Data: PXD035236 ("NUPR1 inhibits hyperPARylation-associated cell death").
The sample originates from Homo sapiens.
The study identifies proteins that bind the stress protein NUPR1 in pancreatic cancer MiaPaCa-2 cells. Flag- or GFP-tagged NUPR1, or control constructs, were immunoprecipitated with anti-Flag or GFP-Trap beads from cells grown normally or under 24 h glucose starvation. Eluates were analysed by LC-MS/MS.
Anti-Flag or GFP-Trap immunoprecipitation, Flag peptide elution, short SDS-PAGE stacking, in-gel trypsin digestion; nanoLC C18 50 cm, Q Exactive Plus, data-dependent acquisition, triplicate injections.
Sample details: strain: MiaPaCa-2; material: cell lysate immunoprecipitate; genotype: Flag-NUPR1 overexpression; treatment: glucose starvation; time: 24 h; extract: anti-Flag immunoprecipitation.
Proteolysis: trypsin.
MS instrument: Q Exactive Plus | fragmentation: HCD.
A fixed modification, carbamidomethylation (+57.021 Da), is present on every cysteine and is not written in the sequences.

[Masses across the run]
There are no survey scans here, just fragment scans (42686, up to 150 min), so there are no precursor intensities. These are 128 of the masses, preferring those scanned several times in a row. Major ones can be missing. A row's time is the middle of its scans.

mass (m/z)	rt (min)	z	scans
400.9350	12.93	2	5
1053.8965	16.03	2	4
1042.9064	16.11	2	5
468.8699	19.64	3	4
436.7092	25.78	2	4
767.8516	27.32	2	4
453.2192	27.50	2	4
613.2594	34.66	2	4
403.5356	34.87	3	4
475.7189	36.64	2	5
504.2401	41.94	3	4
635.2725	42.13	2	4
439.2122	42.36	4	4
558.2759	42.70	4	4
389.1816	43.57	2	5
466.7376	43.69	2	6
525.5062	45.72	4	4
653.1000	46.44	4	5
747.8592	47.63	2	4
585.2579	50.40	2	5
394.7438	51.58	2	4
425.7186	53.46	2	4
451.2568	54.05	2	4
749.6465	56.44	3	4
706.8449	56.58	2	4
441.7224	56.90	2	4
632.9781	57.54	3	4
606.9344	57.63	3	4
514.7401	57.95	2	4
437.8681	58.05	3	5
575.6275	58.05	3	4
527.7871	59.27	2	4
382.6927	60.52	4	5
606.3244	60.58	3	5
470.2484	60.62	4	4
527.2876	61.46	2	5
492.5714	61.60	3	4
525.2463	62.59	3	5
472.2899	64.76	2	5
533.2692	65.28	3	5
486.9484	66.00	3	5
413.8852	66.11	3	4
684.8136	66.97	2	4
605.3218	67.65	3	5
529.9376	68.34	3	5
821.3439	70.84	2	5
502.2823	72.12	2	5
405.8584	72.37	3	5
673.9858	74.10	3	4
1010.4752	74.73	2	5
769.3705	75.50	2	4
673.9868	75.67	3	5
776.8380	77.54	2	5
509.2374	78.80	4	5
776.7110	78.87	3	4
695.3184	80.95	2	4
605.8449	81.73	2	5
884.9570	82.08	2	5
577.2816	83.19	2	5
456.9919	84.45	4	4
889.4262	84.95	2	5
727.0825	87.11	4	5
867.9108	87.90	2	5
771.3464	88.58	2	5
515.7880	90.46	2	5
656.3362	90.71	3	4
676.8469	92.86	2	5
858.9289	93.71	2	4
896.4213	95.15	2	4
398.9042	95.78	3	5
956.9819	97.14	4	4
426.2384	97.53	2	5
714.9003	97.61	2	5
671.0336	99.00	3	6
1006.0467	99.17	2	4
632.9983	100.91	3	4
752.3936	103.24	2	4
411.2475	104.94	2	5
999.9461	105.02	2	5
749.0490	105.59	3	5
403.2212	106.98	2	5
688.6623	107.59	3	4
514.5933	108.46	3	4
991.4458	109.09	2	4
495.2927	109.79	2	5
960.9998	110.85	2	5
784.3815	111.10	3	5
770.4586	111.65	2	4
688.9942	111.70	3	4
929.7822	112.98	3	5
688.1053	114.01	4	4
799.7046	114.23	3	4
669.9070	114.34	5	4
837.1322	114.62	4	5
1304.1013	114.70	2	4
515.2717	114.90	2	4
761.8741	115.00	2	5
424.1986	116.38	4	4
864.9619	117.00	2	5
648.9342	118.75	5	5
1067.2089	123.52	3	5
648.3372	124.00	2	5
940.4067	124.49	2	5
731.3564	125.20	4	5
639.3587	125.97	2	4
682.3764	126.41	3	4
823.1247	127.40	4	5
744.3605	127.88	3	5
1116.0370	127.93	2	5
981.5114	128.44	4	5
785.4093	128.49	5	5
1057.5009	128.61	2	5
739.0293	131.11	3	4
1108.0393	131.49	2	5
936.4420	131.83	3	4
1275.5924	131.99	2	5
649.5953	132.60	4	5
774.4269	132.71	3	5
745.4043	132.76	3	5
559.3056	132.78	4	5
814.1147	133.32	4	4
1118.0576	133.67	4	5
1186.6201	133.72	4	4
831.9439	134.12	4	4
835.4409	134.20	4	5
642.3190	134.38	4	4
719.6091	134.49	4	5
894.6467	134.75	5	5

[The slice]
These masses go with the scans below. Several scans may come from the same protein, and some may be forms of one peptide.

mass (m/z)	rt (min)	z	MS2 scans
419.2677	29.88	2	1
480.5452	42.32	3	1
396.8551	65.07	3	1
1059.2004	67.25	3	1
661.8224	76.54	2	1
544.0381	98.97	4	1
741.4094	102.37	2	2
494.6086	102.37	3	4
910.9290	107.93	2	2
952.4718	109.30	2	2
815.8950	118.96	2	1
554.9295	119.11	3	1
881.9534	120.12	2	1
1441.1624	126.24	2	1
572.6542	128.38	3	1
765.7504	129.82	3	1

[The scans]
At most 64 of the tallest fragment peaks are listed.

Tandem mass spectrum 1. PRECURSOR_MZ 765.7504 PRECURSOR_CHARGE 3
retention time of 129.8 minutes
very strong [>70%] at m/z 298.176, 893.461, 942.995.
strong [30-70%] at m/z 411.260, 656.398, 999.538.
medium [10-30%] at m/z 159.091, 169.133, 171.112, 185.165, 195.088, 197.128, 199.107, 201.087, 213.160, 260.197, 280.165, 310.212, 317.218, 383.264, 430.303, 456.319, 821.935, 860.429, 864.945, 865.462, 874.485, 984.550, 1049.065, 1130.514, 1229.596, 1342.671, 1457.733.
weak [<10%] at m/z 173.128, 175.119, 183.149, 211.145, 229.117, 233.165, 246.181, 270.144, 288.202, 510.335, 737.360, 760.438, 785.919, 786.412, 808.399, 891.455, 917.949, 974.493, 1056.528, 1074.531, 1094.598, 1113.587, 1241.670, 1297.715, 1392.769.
Proposed peptides:
#1 TPVIVGSALCALEGRDPELGLK 99%
From: Elongation factor Tu, mitochondrial (TUFM, P49411)
Peak assignments: 260.197: y2, 317.218: y3, 430.303: y4, 656.398: y6, 984.550: y9, 1113.587: y10, 1297.715: y12, 1457.733: y13, 785.919: y14++, 864.945: y16++, 893.461: y17++, 942.995: y18++, 999.538: y19++, 1049.065: y20++, 199.107: b2, 298.176: b3, 411.260: b4, 280.165: b3-H2O, 860.429: b17-NH3++, 171.112: a2, 383.264: a4, 169.133: int PV-CO, 185.165: int VI-CO, 197.128: int PV, 213.160: int VI, 310.212: int PVI

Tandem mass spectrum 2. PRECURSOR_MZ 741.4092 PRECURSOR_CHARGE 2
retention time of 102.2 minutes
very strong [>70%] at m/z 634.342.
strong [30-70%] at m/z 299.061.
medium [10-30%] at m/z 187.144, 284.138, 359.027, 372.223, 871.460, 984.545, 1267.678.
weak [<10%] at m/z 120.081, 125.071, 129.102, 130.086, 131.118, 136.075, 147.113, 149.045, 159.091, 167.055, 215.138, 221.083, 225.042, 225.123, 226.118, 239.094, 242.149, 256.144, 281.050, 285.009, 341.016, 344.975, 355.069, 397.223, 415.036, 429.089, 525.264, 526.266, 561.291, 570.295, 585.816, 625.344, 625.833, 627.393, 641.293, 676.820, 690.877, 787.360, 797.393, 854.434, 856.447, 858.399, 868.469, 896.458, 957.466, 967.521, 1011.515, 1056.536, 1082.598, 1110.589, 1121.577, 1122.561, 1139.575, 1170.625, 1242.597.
Proposed peptides:
#1 TIPWLEDRVPQK 99%
From: Alpha-actinin-4 (ACTN4, O43707)
Peak assignments: 147.113: y1, 372.223: y3, 627.393: y5, 871.460: y7, 984.545: y8, 1170.625: y9, 585.816: y9++, 1267.678: y10, 634.342: y10++, 690.877: y11++, 215.138: b2, 1011.515: b8, 1110.589: b9, 129.102: y1-H2O, 130.086: y1-NH3, 854.434: y7-NH3, 967.521: y8-NH3, 625.833: y10-NH3++, 187.144: a2, 1082.598: a9, 226.118: int PQ, 256.144: int PW-CO, 284.138: int PW, 397.223: int IPW, 526.266: int PWLE, 641.293: int PWLED, 797.393: int PWLEDR, 159.091: imm(W)
Likely also present: LQGEVVAFDYQSK (2+), giving 242.149: b2, 525.264: y4, 787.360: y6, 858.399: y7, 957.466: y8, 1056.536: y9, 1242.597: y11

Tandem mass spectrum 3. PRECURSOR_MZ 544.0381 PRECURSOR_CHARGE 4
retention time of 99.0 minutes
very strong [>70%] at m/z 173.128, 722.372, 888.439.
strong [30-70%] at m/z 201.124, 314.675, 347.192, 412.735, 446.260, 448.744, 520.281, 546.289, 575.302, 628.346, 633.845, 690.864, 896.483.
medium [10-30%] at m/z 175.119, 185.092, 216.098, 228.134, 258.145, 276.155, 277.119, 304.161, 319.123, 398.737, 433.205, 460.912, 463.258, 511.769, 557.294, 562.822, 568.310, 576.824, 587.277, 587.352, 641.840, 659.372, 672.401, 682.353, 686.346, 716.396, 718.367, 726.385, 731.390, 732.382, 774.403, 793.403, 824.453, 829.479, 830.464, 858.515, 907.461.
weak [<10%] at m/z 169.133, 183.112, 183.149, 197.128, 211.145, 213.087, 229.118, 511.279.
Proposed peptides:
#1 LRKDDPVTNLNNAFEVAEK 99%
From: Alpha-actinin-4 (ACTN4, O43707)
Peak assignments: 276.155: y2, 347.192: y3, 446.260: y4, 575.302: y5, 722.372: y6, 793.403: y7, 907.461: y8, 628.346: b5, 314.675: b5++, 824.453: b7, 412.735: b7++, 463.258: b8++, 520.281: b9++, 576.824: b10++, 633.845: b11++, 690.864: b12++, 460.912: b12+++, 726.385: b13++, 258.145: y2-H2O, 557.294: y5-H2O, 511.279: b9-H2O++, 511.769: b9-NH3++, 568.310: b10-NH3++, 682.353: b12-NH3++, 169.133: int PV-CO, 173.128: int VT-CO, 183.112: int VT-H2O, 185.092: int DP-CO, 197.128: int PV, 201.124: int VT, 213.087: int DP, 216.098: int TN, 228.134: int NL, 229.118: int EV, 277.119: int FE

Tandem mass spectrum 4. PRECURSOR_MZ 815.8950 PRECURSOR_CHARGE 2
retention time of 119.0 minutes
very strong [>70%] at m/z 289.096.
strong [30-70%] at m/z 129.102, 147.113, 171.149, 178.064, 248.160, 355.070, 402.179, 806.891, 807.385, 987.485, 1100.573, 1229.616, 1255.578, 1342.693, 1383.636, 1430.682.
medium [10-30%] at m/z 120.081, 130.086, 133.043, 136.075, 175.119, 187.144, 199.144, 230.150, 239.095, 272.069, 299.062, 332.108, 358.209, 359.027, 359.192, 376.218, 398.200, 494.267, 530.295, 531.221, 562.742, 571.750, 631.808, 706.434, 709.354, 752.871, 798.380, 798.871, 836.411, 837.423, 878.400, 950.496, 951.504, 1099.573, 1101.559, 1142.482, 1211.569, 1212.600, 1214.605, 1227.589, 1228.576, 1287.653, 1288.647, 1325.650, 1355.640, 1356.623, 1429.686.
Proposed peptides: no confident match

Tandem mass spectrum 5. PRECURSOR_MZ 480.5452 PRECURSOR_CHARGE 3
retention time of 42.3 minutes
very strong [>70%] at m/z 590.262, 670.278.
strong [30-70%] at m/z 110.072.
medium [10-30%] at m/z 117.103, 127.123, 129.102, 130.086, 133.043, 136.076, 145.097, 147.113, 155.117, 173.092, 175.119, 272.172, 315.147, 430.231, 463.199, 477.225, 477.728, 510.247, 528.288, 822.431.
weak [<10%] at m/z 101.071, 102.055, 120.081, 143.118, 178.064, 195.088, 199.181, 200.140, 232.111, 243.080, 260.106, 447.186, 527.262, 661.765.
Proposed peptides:
#1 VCCCCSALRPR as its M+1 isotope 99%
From: Protein EFR3 homolog A (EFR3A, Q14156)
Peak assignments: 175.119: y1, 272.172: y2, 430.231: y7++, 510.247: y8++, 590.262: y9++, 670.278: y10++, 447.186: y10+++, 260.106: b2, 661.765: y10-NH3++, 232.111: a2, 133.043: imm(C(cam))

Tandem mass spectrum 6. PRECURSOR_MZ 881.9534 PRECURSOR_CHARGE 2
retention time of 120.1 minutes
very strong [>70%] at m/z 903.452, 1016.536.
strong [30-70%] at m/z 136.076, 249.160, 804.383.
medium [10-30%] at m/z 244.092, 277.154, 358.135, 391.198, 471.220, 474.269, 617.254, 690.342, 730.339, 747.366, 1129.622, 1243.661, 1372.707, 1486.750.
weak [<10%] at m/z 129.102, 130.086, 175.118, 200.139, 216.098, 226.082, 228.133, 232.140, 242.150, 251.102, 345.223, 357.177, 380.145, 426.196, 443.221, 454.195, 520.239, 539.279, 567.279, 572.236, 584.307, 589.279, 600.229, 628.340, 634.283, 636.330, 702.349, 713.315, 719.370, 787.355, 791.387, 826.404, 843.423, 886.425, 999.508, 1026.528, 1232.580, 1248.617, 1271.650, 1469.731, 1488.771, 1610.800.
Proposed peptides:
#1 YINENLIVNTDELGR 99%
From: T-complex protein 1 subunit alpha (TCP1, P17987)
Peak assignments: 175.118: y1, 232.140: y2, 345.223: y3, 474.269: y4, 690.342: y6, 804.383: y7, 903.452: y8, 1016.536: y9, 1129.622: y10, 1243.661: y11, 1372.707: y12, 1486.750: y13, 277.154: b2, 391.198: b3, 520.239: b4, 634.283: b5, 747.366: b6, 787.355: y7-NH3, 886.425: y8-NH3, 443.221: y8-H2O++, 999.508: y9-NH3, 1469.731: y13-NH3, 617.254: b5-NH3, 730.339: b6-NH3, 843.423: b7-NH3, 249.160: a2, 719.370: a6, 200.139: int IN-CO, 216.098: int NT, 226.082: int NE-H2O, 228.133: int IN, 244.092: int NE, 357.177: int INE, 358.135: int NEN, 471.220: int INEN, 136.076: imm(Y)

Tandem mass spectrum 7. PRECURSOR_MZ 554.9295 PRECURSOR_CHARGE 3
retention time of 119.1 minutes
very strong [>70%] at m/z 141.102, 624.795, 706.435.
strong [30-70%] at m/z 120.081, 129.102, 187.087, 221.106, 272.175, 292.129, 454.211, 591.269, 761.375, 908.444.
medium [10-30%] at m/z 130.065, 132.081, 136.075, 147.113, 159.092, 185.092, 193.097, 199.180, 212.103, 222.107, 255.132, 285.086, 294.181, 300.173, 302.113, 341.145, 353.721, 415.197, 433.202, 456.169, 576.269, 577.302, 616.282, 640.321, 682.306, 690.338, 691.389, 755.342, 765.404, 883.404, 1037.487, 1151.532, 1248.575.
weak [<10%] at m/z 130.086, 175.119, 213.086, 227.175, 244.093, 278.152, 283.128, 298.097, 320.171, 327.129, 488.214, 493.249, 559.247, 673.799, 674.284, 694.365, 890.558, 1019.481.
Proposed peptides:
#1 LWDPNEFAVHCFK 99%
From: Protein EFR3 homolog A (EFR3A, Q14156)
Peak assignments: 147.113: y1, 294.181: y2, 454.211: y3, 591.269: y4, 690.338: y5, 761.375: y6, 908.444: y7, 1037.487: y8, 1151.532: y9, 576.269: y9++, 1248.575: y10, 624.795: y10++, 682.306: y11++, 300.173: b2, 415.197: b3, 755.342: b6, 129.102: y1-H2O, 130.086: y1-NH3, 1019.481: y8-H2O, 616.282: y10-NH3++, 673.799: y11-NH3++, 272.175: a2, 185.092: int DP-CO, 212.103: int PN, 213.086: int DP, 244.093: int NE, 298.097: int HC, 302.113: int WD, 327.129: int DPN, 341.145: int PNE, 456.169: int DPNE, 488.214: int PNEF, 559.247: int PNEFA, 120.081: imm(F), 159.092: imm(W)

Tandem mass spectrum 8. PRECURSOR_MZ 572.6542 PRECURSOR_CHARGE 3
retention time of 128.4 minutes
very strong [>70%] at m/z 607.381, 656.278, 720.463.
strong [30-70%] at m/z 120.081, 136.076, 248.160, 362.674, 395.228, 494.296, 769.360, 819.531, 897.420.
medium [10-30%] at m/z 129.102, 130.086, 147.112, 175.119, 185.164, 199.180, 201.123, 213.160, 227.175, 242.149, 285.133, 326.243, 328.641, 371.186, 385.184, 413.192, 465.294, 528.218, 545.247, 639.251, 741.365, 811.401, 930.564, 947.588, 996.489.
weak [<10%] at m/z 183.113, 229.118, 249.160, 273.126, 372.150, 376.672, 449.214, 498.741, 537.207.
Proposed peptides:
#1 FHQDQLQVLLVFTK 99%
From: High affinity cAMP-specific and IBMX-insensitive 3',5'-cyclic phosphodiesterase 8A (PDE8A, O60658)
Peak assignments: 147.112: y1, 248.160: y2, 395.228: y3, 494.296: y4, 607.381: y5, 720.463: y6, 819.531: y7, 947.588: y8, 285.133: b2, 413.192: b3, 528.218: b4, 656.278: b5, 328.641: b5++, 769.360: b6, 385.184: b6++, 897.420: b7, 449.214: b7++, 996.489: b8, 498.741: b8++, 129.102: y1-H2O, 130.086: y1-NH3, 930.564: y8-NH3, 465.294: y8-H2O++, 639.251: b5-NH3, 376.672: b6-NH3++, 741.365: a6, 185.164: int VL-CO, 199.180: int LL-CO, 213.160: int VL, 227.175: int LL, 242.149: int QL, 326.243: int VLL, 372.150: int QDQ, 120.081: imm(F)

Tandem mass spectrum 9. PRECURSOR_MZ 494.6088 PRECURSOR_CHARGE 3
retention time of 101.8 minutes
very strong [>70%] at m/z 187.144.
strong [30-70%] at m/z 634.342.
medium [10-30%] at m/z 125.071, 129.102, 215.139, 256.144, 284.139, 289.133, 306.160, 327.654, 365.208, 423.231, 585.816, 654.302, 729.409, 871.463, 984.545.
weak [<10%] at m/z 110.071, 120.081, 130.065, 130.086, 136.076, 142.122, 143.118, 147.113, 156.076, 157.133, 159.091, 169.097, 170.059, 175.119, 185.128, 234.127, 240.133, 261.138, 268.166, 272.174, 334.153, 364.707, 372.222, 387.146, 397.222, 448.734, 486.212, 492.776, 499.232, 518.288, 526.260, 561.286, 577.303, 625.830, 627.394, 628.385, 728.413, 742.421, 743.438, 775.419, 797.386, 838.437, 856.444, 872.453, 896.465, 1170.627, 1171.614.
Same neutral mass as scan 2, at another charge and at about the same time. The peaks in common include scan 2's y1, y3, y5, y7, y8, y9, y9++ and y10++.
Proposed peptides:
#1 TIPWLEDRVPQK 99%
From: Alpha-actinin-4 (ACTN4, O43707)
Peak assignments: 147.113: y1, 372.222: y3, 627.394: y5, 742.421: y6, 871.463: y7, 984.545: y8, 492.776: y8++, 1170.627: y9, 585.816: y9++, 634.342: y10++, 423.231: y10+++, 215.139: b2, 129.102: y1-H2O, 130.086: y1-NH3, 577.303: y9-NH3++, 625.830: y10-NH3++, 187.144: a2, 256.144: int PW-CO, 284.139: int PW, 397.222: int IPW, 159.091: imm(W)

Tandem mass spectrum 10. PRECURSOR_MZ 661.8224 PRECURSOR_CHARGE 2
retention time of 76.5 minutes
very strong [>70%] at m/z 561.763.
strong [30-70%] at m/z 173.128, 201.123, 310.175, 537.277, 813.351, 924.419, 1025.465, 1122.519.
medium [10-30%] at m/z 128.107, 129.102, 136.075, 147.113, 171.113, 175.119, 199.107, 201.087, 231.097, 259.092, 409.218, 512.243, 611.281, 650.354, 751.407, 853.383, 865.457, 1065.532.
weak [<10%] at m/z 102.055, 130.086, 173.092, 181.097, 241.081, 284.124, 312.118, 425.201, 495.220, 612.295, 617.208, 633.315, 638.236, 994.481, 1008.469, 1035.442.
Proposed peptides:
#1 VTPTANQWDYK 99%
From: Inositol 1,4,5-trisphosphate-gated calcium channel ITPR3 (ITPR3, Q14573)
Peak assignments: 147.113: y1, 310.175: y2, 425.201: y3, 611.281: y4, 853.383: y6, 924.419: y7, 1025.465: y8, 1122.519: y9, 561.763: y9++, 201.123: b2, 129.102: y1-H2O, 130.086: y1-NH3, 173.128: a2, 171.113: int TP-CO, 173.092: int TA, 181.097: int TP-H2O, 199.107: int TP, 512.243: int PTANQ, 136.075: imm(Y)
Likely also present: EEAENTLQSFR (2+), giving 175.119: y1, 259.092: b2, 409.218: y3, 537.277: y4, 751.407: y6, 865.457: y7, 1065.532: y9

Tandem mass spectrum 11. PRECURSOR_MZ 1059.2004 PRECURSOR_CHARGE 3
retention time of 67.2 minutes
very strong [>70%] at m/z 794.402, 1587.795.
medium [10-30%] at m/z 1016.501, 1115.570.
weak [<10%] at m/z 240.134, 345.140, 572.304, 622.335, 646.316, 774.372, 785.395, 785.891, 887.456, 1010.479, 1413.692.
Proposed peptides: unassigned

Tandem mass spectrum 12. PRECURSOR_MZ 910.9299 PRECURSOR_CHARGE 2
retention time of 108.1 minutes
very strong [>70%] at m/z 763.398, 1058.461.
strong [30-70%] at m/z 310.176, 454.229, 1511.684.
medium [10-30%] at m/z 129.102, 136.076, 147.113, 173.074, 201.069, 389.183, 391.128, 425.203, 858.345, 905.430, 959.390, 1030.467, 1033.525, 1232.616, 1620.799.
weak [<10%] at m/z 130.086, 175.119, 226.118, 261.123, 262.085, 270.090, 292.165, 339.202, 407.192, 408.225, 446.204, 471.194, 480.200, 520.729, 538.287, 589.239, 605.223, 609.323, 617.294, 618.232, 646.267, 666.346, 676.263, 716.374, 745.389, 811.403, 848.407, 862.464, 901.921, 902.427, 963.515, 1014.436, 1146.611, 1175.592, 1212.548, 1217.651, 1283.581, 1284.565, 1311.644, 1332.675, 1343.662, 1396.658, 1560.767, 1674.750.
Proposed peptides:
#1 [+27.9949]-MAPYQGPDAVPGALDYK 85%
From: Alpha-actinin-4 (ACTN4, O43707)
Peak assignments: 147.113: y1, 310.176: y2, 425.203: y3, 538.287: y4, 609.323: y5, 666.346: y6, 763.398: y7, 862.464: y8, 959.390: b9, 1058.461: b10, 1283.581: b13, 1396.658: b14, 1511.684: b15, 1674.750: b16, 129.102: y1-H2O, 130.086: y1-NH3, 292.165: y2-H2O, 407.192: y3-H2O, 745.389: y7-H2O, 1030.467: a10, 901.921: parent-H2O++, 226.118: int PGA, 261.123: int PY, 339.202: int PGAL, 389.183: int PYQ, 446.204: int PYQG, 454.229: int PGALD, 617.294: int PGALDY, 136.076: imm(Y), 902.427: parent-H2O++ isotope

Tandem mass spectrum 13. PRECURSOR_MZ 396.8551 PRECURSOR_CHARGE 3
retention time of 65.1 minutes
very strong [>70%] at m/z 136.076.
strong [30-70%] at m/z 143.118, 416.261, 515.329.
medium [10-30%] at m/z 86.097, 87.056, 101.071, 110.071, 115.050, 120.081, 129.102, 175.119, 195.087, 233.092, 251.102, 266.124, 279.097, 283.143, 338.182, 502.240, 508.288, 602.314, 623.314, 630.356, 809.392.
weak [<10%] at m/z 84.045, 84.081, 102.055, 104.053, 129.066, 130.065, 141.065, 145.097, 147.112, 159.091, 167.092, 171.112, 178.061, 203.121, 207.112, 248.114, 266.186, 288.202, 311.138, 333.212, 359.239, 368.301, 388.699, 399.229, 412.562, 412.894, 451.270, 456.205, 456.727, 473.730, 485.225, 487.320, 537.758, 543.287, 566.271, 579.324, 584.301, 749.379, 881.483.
Proposed peptides:
#1 GGAGHWN[+0.9840]GLYR 99%
From: Inositol 1,4,5-trisphosphate-gated calcium channel ITPR3 (ITPR3, Q14573)
Peak assignments: 175.119: y1, 338.182: y2, 451.270: y3, 508.288: y4, 623.314: y5, 809.392: y6, 473.730: y7++, 502.240: y8++, 537.758: y9++, 566.271: y10++, 115.050: b2, 87.056: a2, 101.071: int GA-CO, 129.066: int GA, 143.118: int GL-CO, 167.092: int GH-CO, 171.112: int GL, 195.087: int GH, 266.124: int AGH, 86.097: imm(L/I), 110.071: imm(H), 136.076: imm(Y), 159.091: imm(W)

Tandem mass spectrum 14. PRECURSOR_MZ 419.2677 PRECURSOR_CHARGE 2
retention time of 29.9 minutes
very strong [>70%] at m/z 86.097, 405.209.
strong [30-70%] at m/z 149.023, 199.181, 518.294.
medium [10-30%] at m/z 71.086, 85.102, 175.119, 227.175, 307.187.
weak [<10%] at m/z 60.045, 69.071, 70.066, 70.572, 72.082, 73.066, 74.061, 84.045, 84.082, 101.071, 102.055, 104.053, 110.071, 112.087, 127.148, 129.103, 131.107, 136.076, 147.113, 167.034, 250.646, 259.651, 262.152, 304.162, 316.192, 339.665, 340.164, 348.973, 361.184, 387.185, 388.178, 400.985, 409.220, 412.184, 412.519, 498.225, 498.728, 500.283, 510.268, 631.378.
Proposed peptides: no confident match

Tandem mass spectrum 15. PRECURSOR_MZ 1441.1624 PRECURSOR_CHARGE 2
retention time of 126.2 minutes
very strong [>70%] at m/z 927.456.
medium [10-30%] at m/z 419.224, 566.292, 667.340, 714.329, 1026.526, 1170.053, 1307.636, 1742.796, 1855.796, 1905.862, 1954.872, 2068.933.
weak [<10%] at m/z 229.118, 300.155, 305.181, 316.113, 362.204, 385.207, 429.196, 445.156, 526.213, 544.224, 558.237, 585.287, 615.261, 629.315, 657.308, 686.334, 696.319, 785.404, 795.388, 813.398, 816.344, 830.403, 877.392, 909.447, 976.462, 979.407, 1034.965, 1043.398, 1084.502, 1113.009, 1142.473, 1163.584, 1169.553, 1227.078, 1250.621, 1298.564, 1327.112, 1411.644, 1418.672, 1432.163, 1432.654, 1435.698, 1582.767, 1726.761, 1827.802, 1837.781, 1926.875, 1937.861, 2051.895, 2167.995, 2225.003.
Proposed peptides:
#1 VEAEDVGVYYCANLQELPYTFGGGTK as its M+1 isotope 90%
Peak assignments: 305.181: y3, 362.204: y4, 419.224: y5, 566.292: y6, 667.340: y7, 830.403: y8, 927.456: y9, 229.118: b2, 300.155: b3, 429.196: b4, 544.224: b5, 909.447: y9-H2O, 526.213: b5-H2O, 1432.163: parent-NH3++, 316.113: int AED, 445.156: int EAED, 1432.654: parent-NH3++ isotope

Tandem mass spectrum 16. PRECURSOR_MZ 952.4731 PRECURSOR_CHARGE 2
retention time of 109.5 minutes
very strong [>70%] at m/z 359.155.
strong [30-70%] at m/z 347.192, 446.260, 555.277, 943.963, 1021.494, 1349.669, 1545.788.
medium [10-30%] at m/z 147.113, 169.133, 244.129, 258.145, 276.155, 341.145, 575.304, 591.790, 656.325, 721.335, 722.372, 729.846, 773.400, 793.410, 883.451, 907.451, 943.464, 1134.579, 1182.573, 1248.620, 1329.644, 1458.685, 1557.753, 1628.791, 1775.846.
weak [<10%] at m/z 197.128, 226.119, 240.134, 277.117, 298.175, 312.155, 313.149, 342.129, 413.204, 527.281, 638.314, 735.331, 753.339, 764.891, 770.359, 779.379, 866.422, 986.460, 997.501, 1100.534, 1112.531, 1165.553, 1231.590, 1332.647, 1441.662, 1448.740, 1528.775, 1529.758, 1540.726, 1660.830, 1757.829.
Relative to scan 3, this peptide measures about 269.19 Da lighter. Shared peaks include scan 3's y2, y3, y4, y5, y6, y7 and y8. Moved by the same mass, divided by the ion's charge: that scan's b5 to 359.155 (b3 here), b13++ to 591.790 (b11++ here).
Proposed peptides:
#1 KDDPVTNLNNAFEVAEK 99%
From: Alpha-actinin-4 (ACTN4, O43707)
Peak assignments: 147.113: y1, 276.155: y2, 347.192: y3, 446.260: y4, 575.304: y5, 722.372: y6, 793.410: y7, 907.451: y8, 1021.494: y9, 1134.579: y10, 1248.620: y11, 1349.669: y12, 1448.740: y13, 1545.788: y14, 773.400: y14++, 1660.830: y15, 1775.846: y16, 244.129: b2, 359.155: b3, 555.277: b5, 656.325: b6, 883.451: b8, 997.501: b9, 1182.573: b11, 591.790: b11++, 1329.644: b12, 1458.685: b13, 729.846: b13++, 1557.753: b14, 779.379: b14++, 1628.791: b15, 1757.829: b16, 258.145: y2-H2O, 1231.590: y11-NH3, 1332.647: y12-NH3, 1528.775: y14-NH3, 764.891: y14-NH3++, 226.119: b2-H2O, 341.145: b3-H2O, 342.129: b3-NH3, 638.314: b6-H2O, 753.339: b7-NH3, 866.422: b8-NH3, 1165.553: b11-NH3, 1441.662: b13-NH3, 721.335: b13-NH3++, 1540.726: b14-NH3, 527.281: a5, 1529.758: a14, 943.464: parent-H2O++, 943.963: parent-NH3++, 169.133: int PV-CO, 197.128: int PV, 277.117: int FE, 298.175: int PVT, 312.155: int DPV, 413.204: int DPVT

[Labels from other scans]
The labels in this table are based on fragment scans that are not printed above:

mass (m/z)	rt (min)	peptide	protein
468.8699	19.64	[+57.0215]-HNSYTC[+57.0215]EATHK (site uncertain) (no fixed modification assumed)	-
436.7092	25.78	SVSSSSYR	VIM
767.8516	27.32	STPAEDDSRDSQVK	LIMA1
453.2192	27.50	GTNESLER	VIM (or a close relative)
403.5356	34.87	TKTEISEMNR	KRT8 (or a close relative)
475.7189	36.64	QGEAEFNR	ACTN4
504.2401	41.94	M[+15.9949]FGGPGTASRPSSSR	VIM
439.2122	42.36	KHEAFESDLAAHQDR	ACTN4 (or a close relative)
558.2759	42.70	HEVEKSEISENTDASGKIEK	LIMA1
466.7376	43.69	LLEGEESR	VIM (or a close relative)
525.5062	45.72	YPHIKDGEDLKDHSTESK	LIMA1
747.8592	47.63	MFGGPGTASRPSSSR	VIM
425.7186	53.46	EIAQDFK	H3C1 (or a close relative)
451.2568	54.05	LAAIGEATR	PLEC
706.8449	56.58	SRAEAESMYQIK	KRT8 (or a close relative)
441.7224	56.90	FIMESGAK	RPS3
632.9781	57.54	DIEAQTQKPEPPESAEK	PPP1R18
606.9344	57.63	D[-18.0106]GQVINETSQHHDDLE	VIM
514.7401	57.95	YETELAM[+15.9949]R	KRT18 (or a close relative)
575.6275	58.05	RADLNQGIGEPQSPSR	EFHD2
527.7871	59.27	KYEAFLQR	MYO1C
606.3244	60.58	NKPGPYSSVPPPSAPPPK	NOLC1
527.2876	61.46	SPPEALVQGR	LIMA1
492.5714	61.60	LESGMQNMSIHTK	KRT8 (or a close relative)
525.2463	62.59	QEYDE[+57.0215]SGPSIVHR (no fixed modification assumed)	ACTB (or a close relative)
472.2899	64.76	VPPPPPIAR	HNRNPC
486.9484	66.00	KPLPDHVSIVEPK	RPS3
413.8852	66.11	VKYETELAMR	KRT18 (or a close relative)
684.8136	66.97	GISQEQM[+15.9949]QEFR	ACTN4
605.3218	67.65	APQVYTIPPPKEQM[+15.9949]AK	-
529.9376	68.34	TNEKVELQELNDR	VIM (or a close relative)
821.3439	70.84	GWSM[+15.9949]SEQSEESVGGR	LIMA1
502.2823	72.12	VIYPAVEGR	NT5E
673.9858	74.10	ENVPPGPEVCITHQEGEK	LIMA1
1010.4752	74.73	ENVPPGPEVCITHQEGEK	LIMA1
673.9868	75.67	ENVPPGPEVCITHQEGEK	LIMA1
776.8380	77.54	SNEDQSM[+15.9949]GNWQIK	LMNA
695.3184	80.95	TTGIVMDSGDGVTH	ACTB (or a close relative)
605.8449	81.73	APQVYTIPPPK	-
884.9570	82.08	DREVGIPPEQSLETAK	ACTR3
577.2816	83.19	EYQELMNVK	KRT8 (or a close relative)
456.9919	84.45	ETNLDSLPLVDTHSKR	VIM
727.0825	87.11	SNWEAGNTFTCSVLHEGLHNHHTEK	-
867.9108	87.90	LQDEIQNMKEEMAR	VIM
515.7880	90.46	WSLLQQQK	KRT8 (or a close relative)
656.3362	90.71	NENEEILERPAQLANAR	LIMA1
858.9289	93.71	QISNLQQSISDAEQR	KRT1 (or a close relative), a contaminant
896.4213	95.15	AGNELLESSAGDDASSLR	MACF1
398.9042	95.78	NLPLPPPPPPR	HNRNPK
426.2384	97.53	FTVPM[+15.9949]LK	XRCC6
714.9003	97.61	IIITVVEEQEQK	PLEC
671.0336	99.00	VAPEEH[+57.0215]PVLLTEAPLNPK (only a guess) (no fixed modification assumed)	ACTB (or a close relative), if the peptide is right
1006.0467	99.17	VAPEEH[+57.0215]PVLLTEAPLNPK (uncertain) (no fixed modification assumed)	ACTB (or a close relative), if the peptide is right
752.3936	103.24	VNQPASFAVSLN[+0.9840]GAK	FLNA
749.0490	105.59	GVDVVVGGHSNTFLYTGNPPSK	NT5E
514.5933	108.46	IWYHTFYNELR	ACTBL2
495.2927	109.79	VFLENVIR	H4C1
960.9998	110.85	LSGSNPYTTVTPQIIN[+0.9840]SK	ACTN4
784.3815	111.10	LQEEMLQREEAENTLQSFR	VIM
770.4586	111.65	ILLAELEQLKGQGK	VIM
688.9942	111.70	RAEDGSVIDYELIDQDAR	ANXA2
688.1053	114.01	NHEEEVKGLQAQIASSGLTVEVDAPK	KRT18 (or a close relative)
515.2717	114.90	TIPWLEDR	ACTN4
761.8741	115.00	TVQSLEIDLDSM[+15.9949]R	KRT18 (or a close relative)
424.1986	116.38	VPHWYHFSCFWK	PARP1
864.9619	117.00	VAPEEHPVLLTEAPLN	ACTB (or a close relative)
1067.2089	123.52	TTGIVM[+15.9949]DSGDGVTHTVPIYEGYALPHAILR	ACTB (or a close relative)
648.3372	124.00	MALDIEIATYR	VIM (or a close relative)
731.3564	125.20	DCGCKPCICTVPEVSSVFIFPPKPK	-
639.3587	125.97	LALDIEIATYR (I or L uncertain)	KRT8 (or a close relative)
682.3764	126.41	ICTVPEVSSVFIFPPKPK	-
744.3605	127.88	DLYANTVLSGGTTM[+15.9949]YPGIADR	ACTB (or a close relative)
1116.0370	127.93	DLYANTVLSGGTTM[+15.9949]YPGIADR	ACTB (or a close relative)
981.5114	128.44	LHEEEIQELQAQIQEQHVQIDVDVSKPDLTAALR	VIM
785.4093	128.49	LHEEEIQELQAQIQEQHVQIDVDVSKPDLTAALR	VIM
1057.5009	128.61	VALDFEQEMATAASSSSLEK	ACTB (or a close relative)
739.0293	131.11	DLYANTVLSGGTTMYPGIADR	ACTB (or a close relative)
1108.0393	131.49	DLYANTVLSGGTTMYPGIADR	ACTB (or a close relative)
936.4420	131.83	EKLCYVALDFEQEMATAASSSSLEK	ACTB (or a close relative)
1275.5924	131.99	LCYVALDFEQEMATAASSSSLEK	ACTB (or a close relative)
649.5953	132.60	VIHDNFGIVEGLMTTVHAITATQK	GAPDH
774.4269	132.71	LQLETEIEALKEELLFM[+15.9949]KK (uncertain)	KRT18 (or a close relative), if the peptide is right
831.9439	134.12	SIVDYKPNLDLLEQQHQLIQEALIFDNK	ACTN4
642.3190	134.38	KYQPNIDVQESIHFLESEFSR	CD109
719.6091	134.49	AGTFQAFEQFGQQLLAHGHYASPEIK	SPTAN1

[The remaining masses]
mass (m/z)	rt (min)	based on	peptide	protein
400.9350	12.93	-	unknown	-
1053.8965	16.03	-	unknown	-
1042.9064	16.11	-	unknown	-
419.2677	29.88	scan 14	unknown	-
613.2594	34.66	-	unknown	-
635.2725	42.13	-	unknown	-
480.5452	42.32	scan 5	VCCCCSALRPR as its M+1 isotope	EFR3A
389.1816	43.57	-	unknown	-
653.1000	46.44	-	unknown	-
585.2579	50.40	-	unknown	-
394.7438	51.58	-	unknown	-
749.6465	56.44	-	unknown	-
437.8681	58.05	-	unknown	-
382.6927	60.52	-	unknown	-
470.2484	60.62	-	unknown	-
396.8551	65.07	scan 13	GGAGHWN[+0.9840]GLYR	ITPR3
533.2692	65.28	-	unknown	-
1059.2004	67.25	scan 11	unknown	-
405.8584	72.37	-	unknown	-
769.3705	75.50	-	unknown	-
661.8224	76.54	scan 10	VTPTANQWDYK	ITPR3
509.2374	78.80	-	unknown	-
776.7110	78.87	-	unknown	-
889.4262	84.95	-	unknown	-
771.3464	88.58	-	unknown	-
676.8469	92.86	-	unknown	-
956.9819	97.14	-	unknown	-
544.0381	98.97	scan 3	LRKDDPVTNLNNAFEVAEK	ACTN4
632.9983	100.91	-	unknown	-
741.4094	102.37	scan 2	TIPWLEDRVPQK	ACTN4
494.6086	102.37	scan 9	TIPWLEDRVPQK	ACTN4
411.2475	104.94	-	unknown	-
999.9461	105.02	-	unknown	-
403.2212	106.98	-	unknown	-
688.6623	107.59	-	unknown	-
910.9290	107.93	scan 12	[+27.9949]-MAPYQGPDAVPGALDYK	ACTN4
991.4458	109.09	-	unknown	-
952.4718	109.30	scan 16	KDDPVTNLNNAFEVAEK	ACTN4
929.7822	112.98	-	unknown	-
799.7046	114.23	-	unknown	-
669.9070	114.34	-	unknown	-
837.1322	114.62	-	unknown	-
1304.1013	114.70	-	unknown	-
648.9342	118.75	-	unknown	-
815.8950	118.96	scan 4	unknown	-
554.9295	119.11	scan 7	LWDPNEFAVHCFK	EFR3A
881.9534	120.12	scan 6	YINENLIVNTDELGR	TCP1
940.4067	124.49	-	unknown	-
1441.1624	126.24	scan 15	VEAEDVGVYYCANLQELPYTFGGGTK as its M+1 isotope	-
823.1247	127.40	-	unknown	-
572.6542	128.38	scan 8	FHQDQLQVLLVFTK	PDE8A
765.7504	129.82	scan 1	TPVIVGSALCALEGRDPELGLK	TUFM
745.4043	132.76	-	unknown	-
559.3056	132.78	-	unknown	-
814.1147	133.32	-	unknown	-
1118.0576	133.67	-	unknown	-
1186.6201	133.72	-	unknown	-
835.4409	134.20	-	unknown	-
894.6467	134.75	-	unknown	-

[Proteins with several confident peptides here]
- Scans 2, 3, 9, 12 and 16: 4 peptides of Alpha-actinin-4 (ACTN4, O43707). These scans cover residues 215-233, 312-323 and 883-899 of its 911 residues.
- Scans 5 and 7: 2 peptides of Protein EFR3 homolog A (EFR3A, Q14156). These scans cover residues 5-15 and 266-278 of its 821 residues.
- Scans 10 and 13: 2 peptides of Inositol 1,4,5-trisphosphate-gated calcium channel ITPR3 (ITPR3, Q14573). These scans cover residues 295-305 and 1579-1589 of its 2671 residues.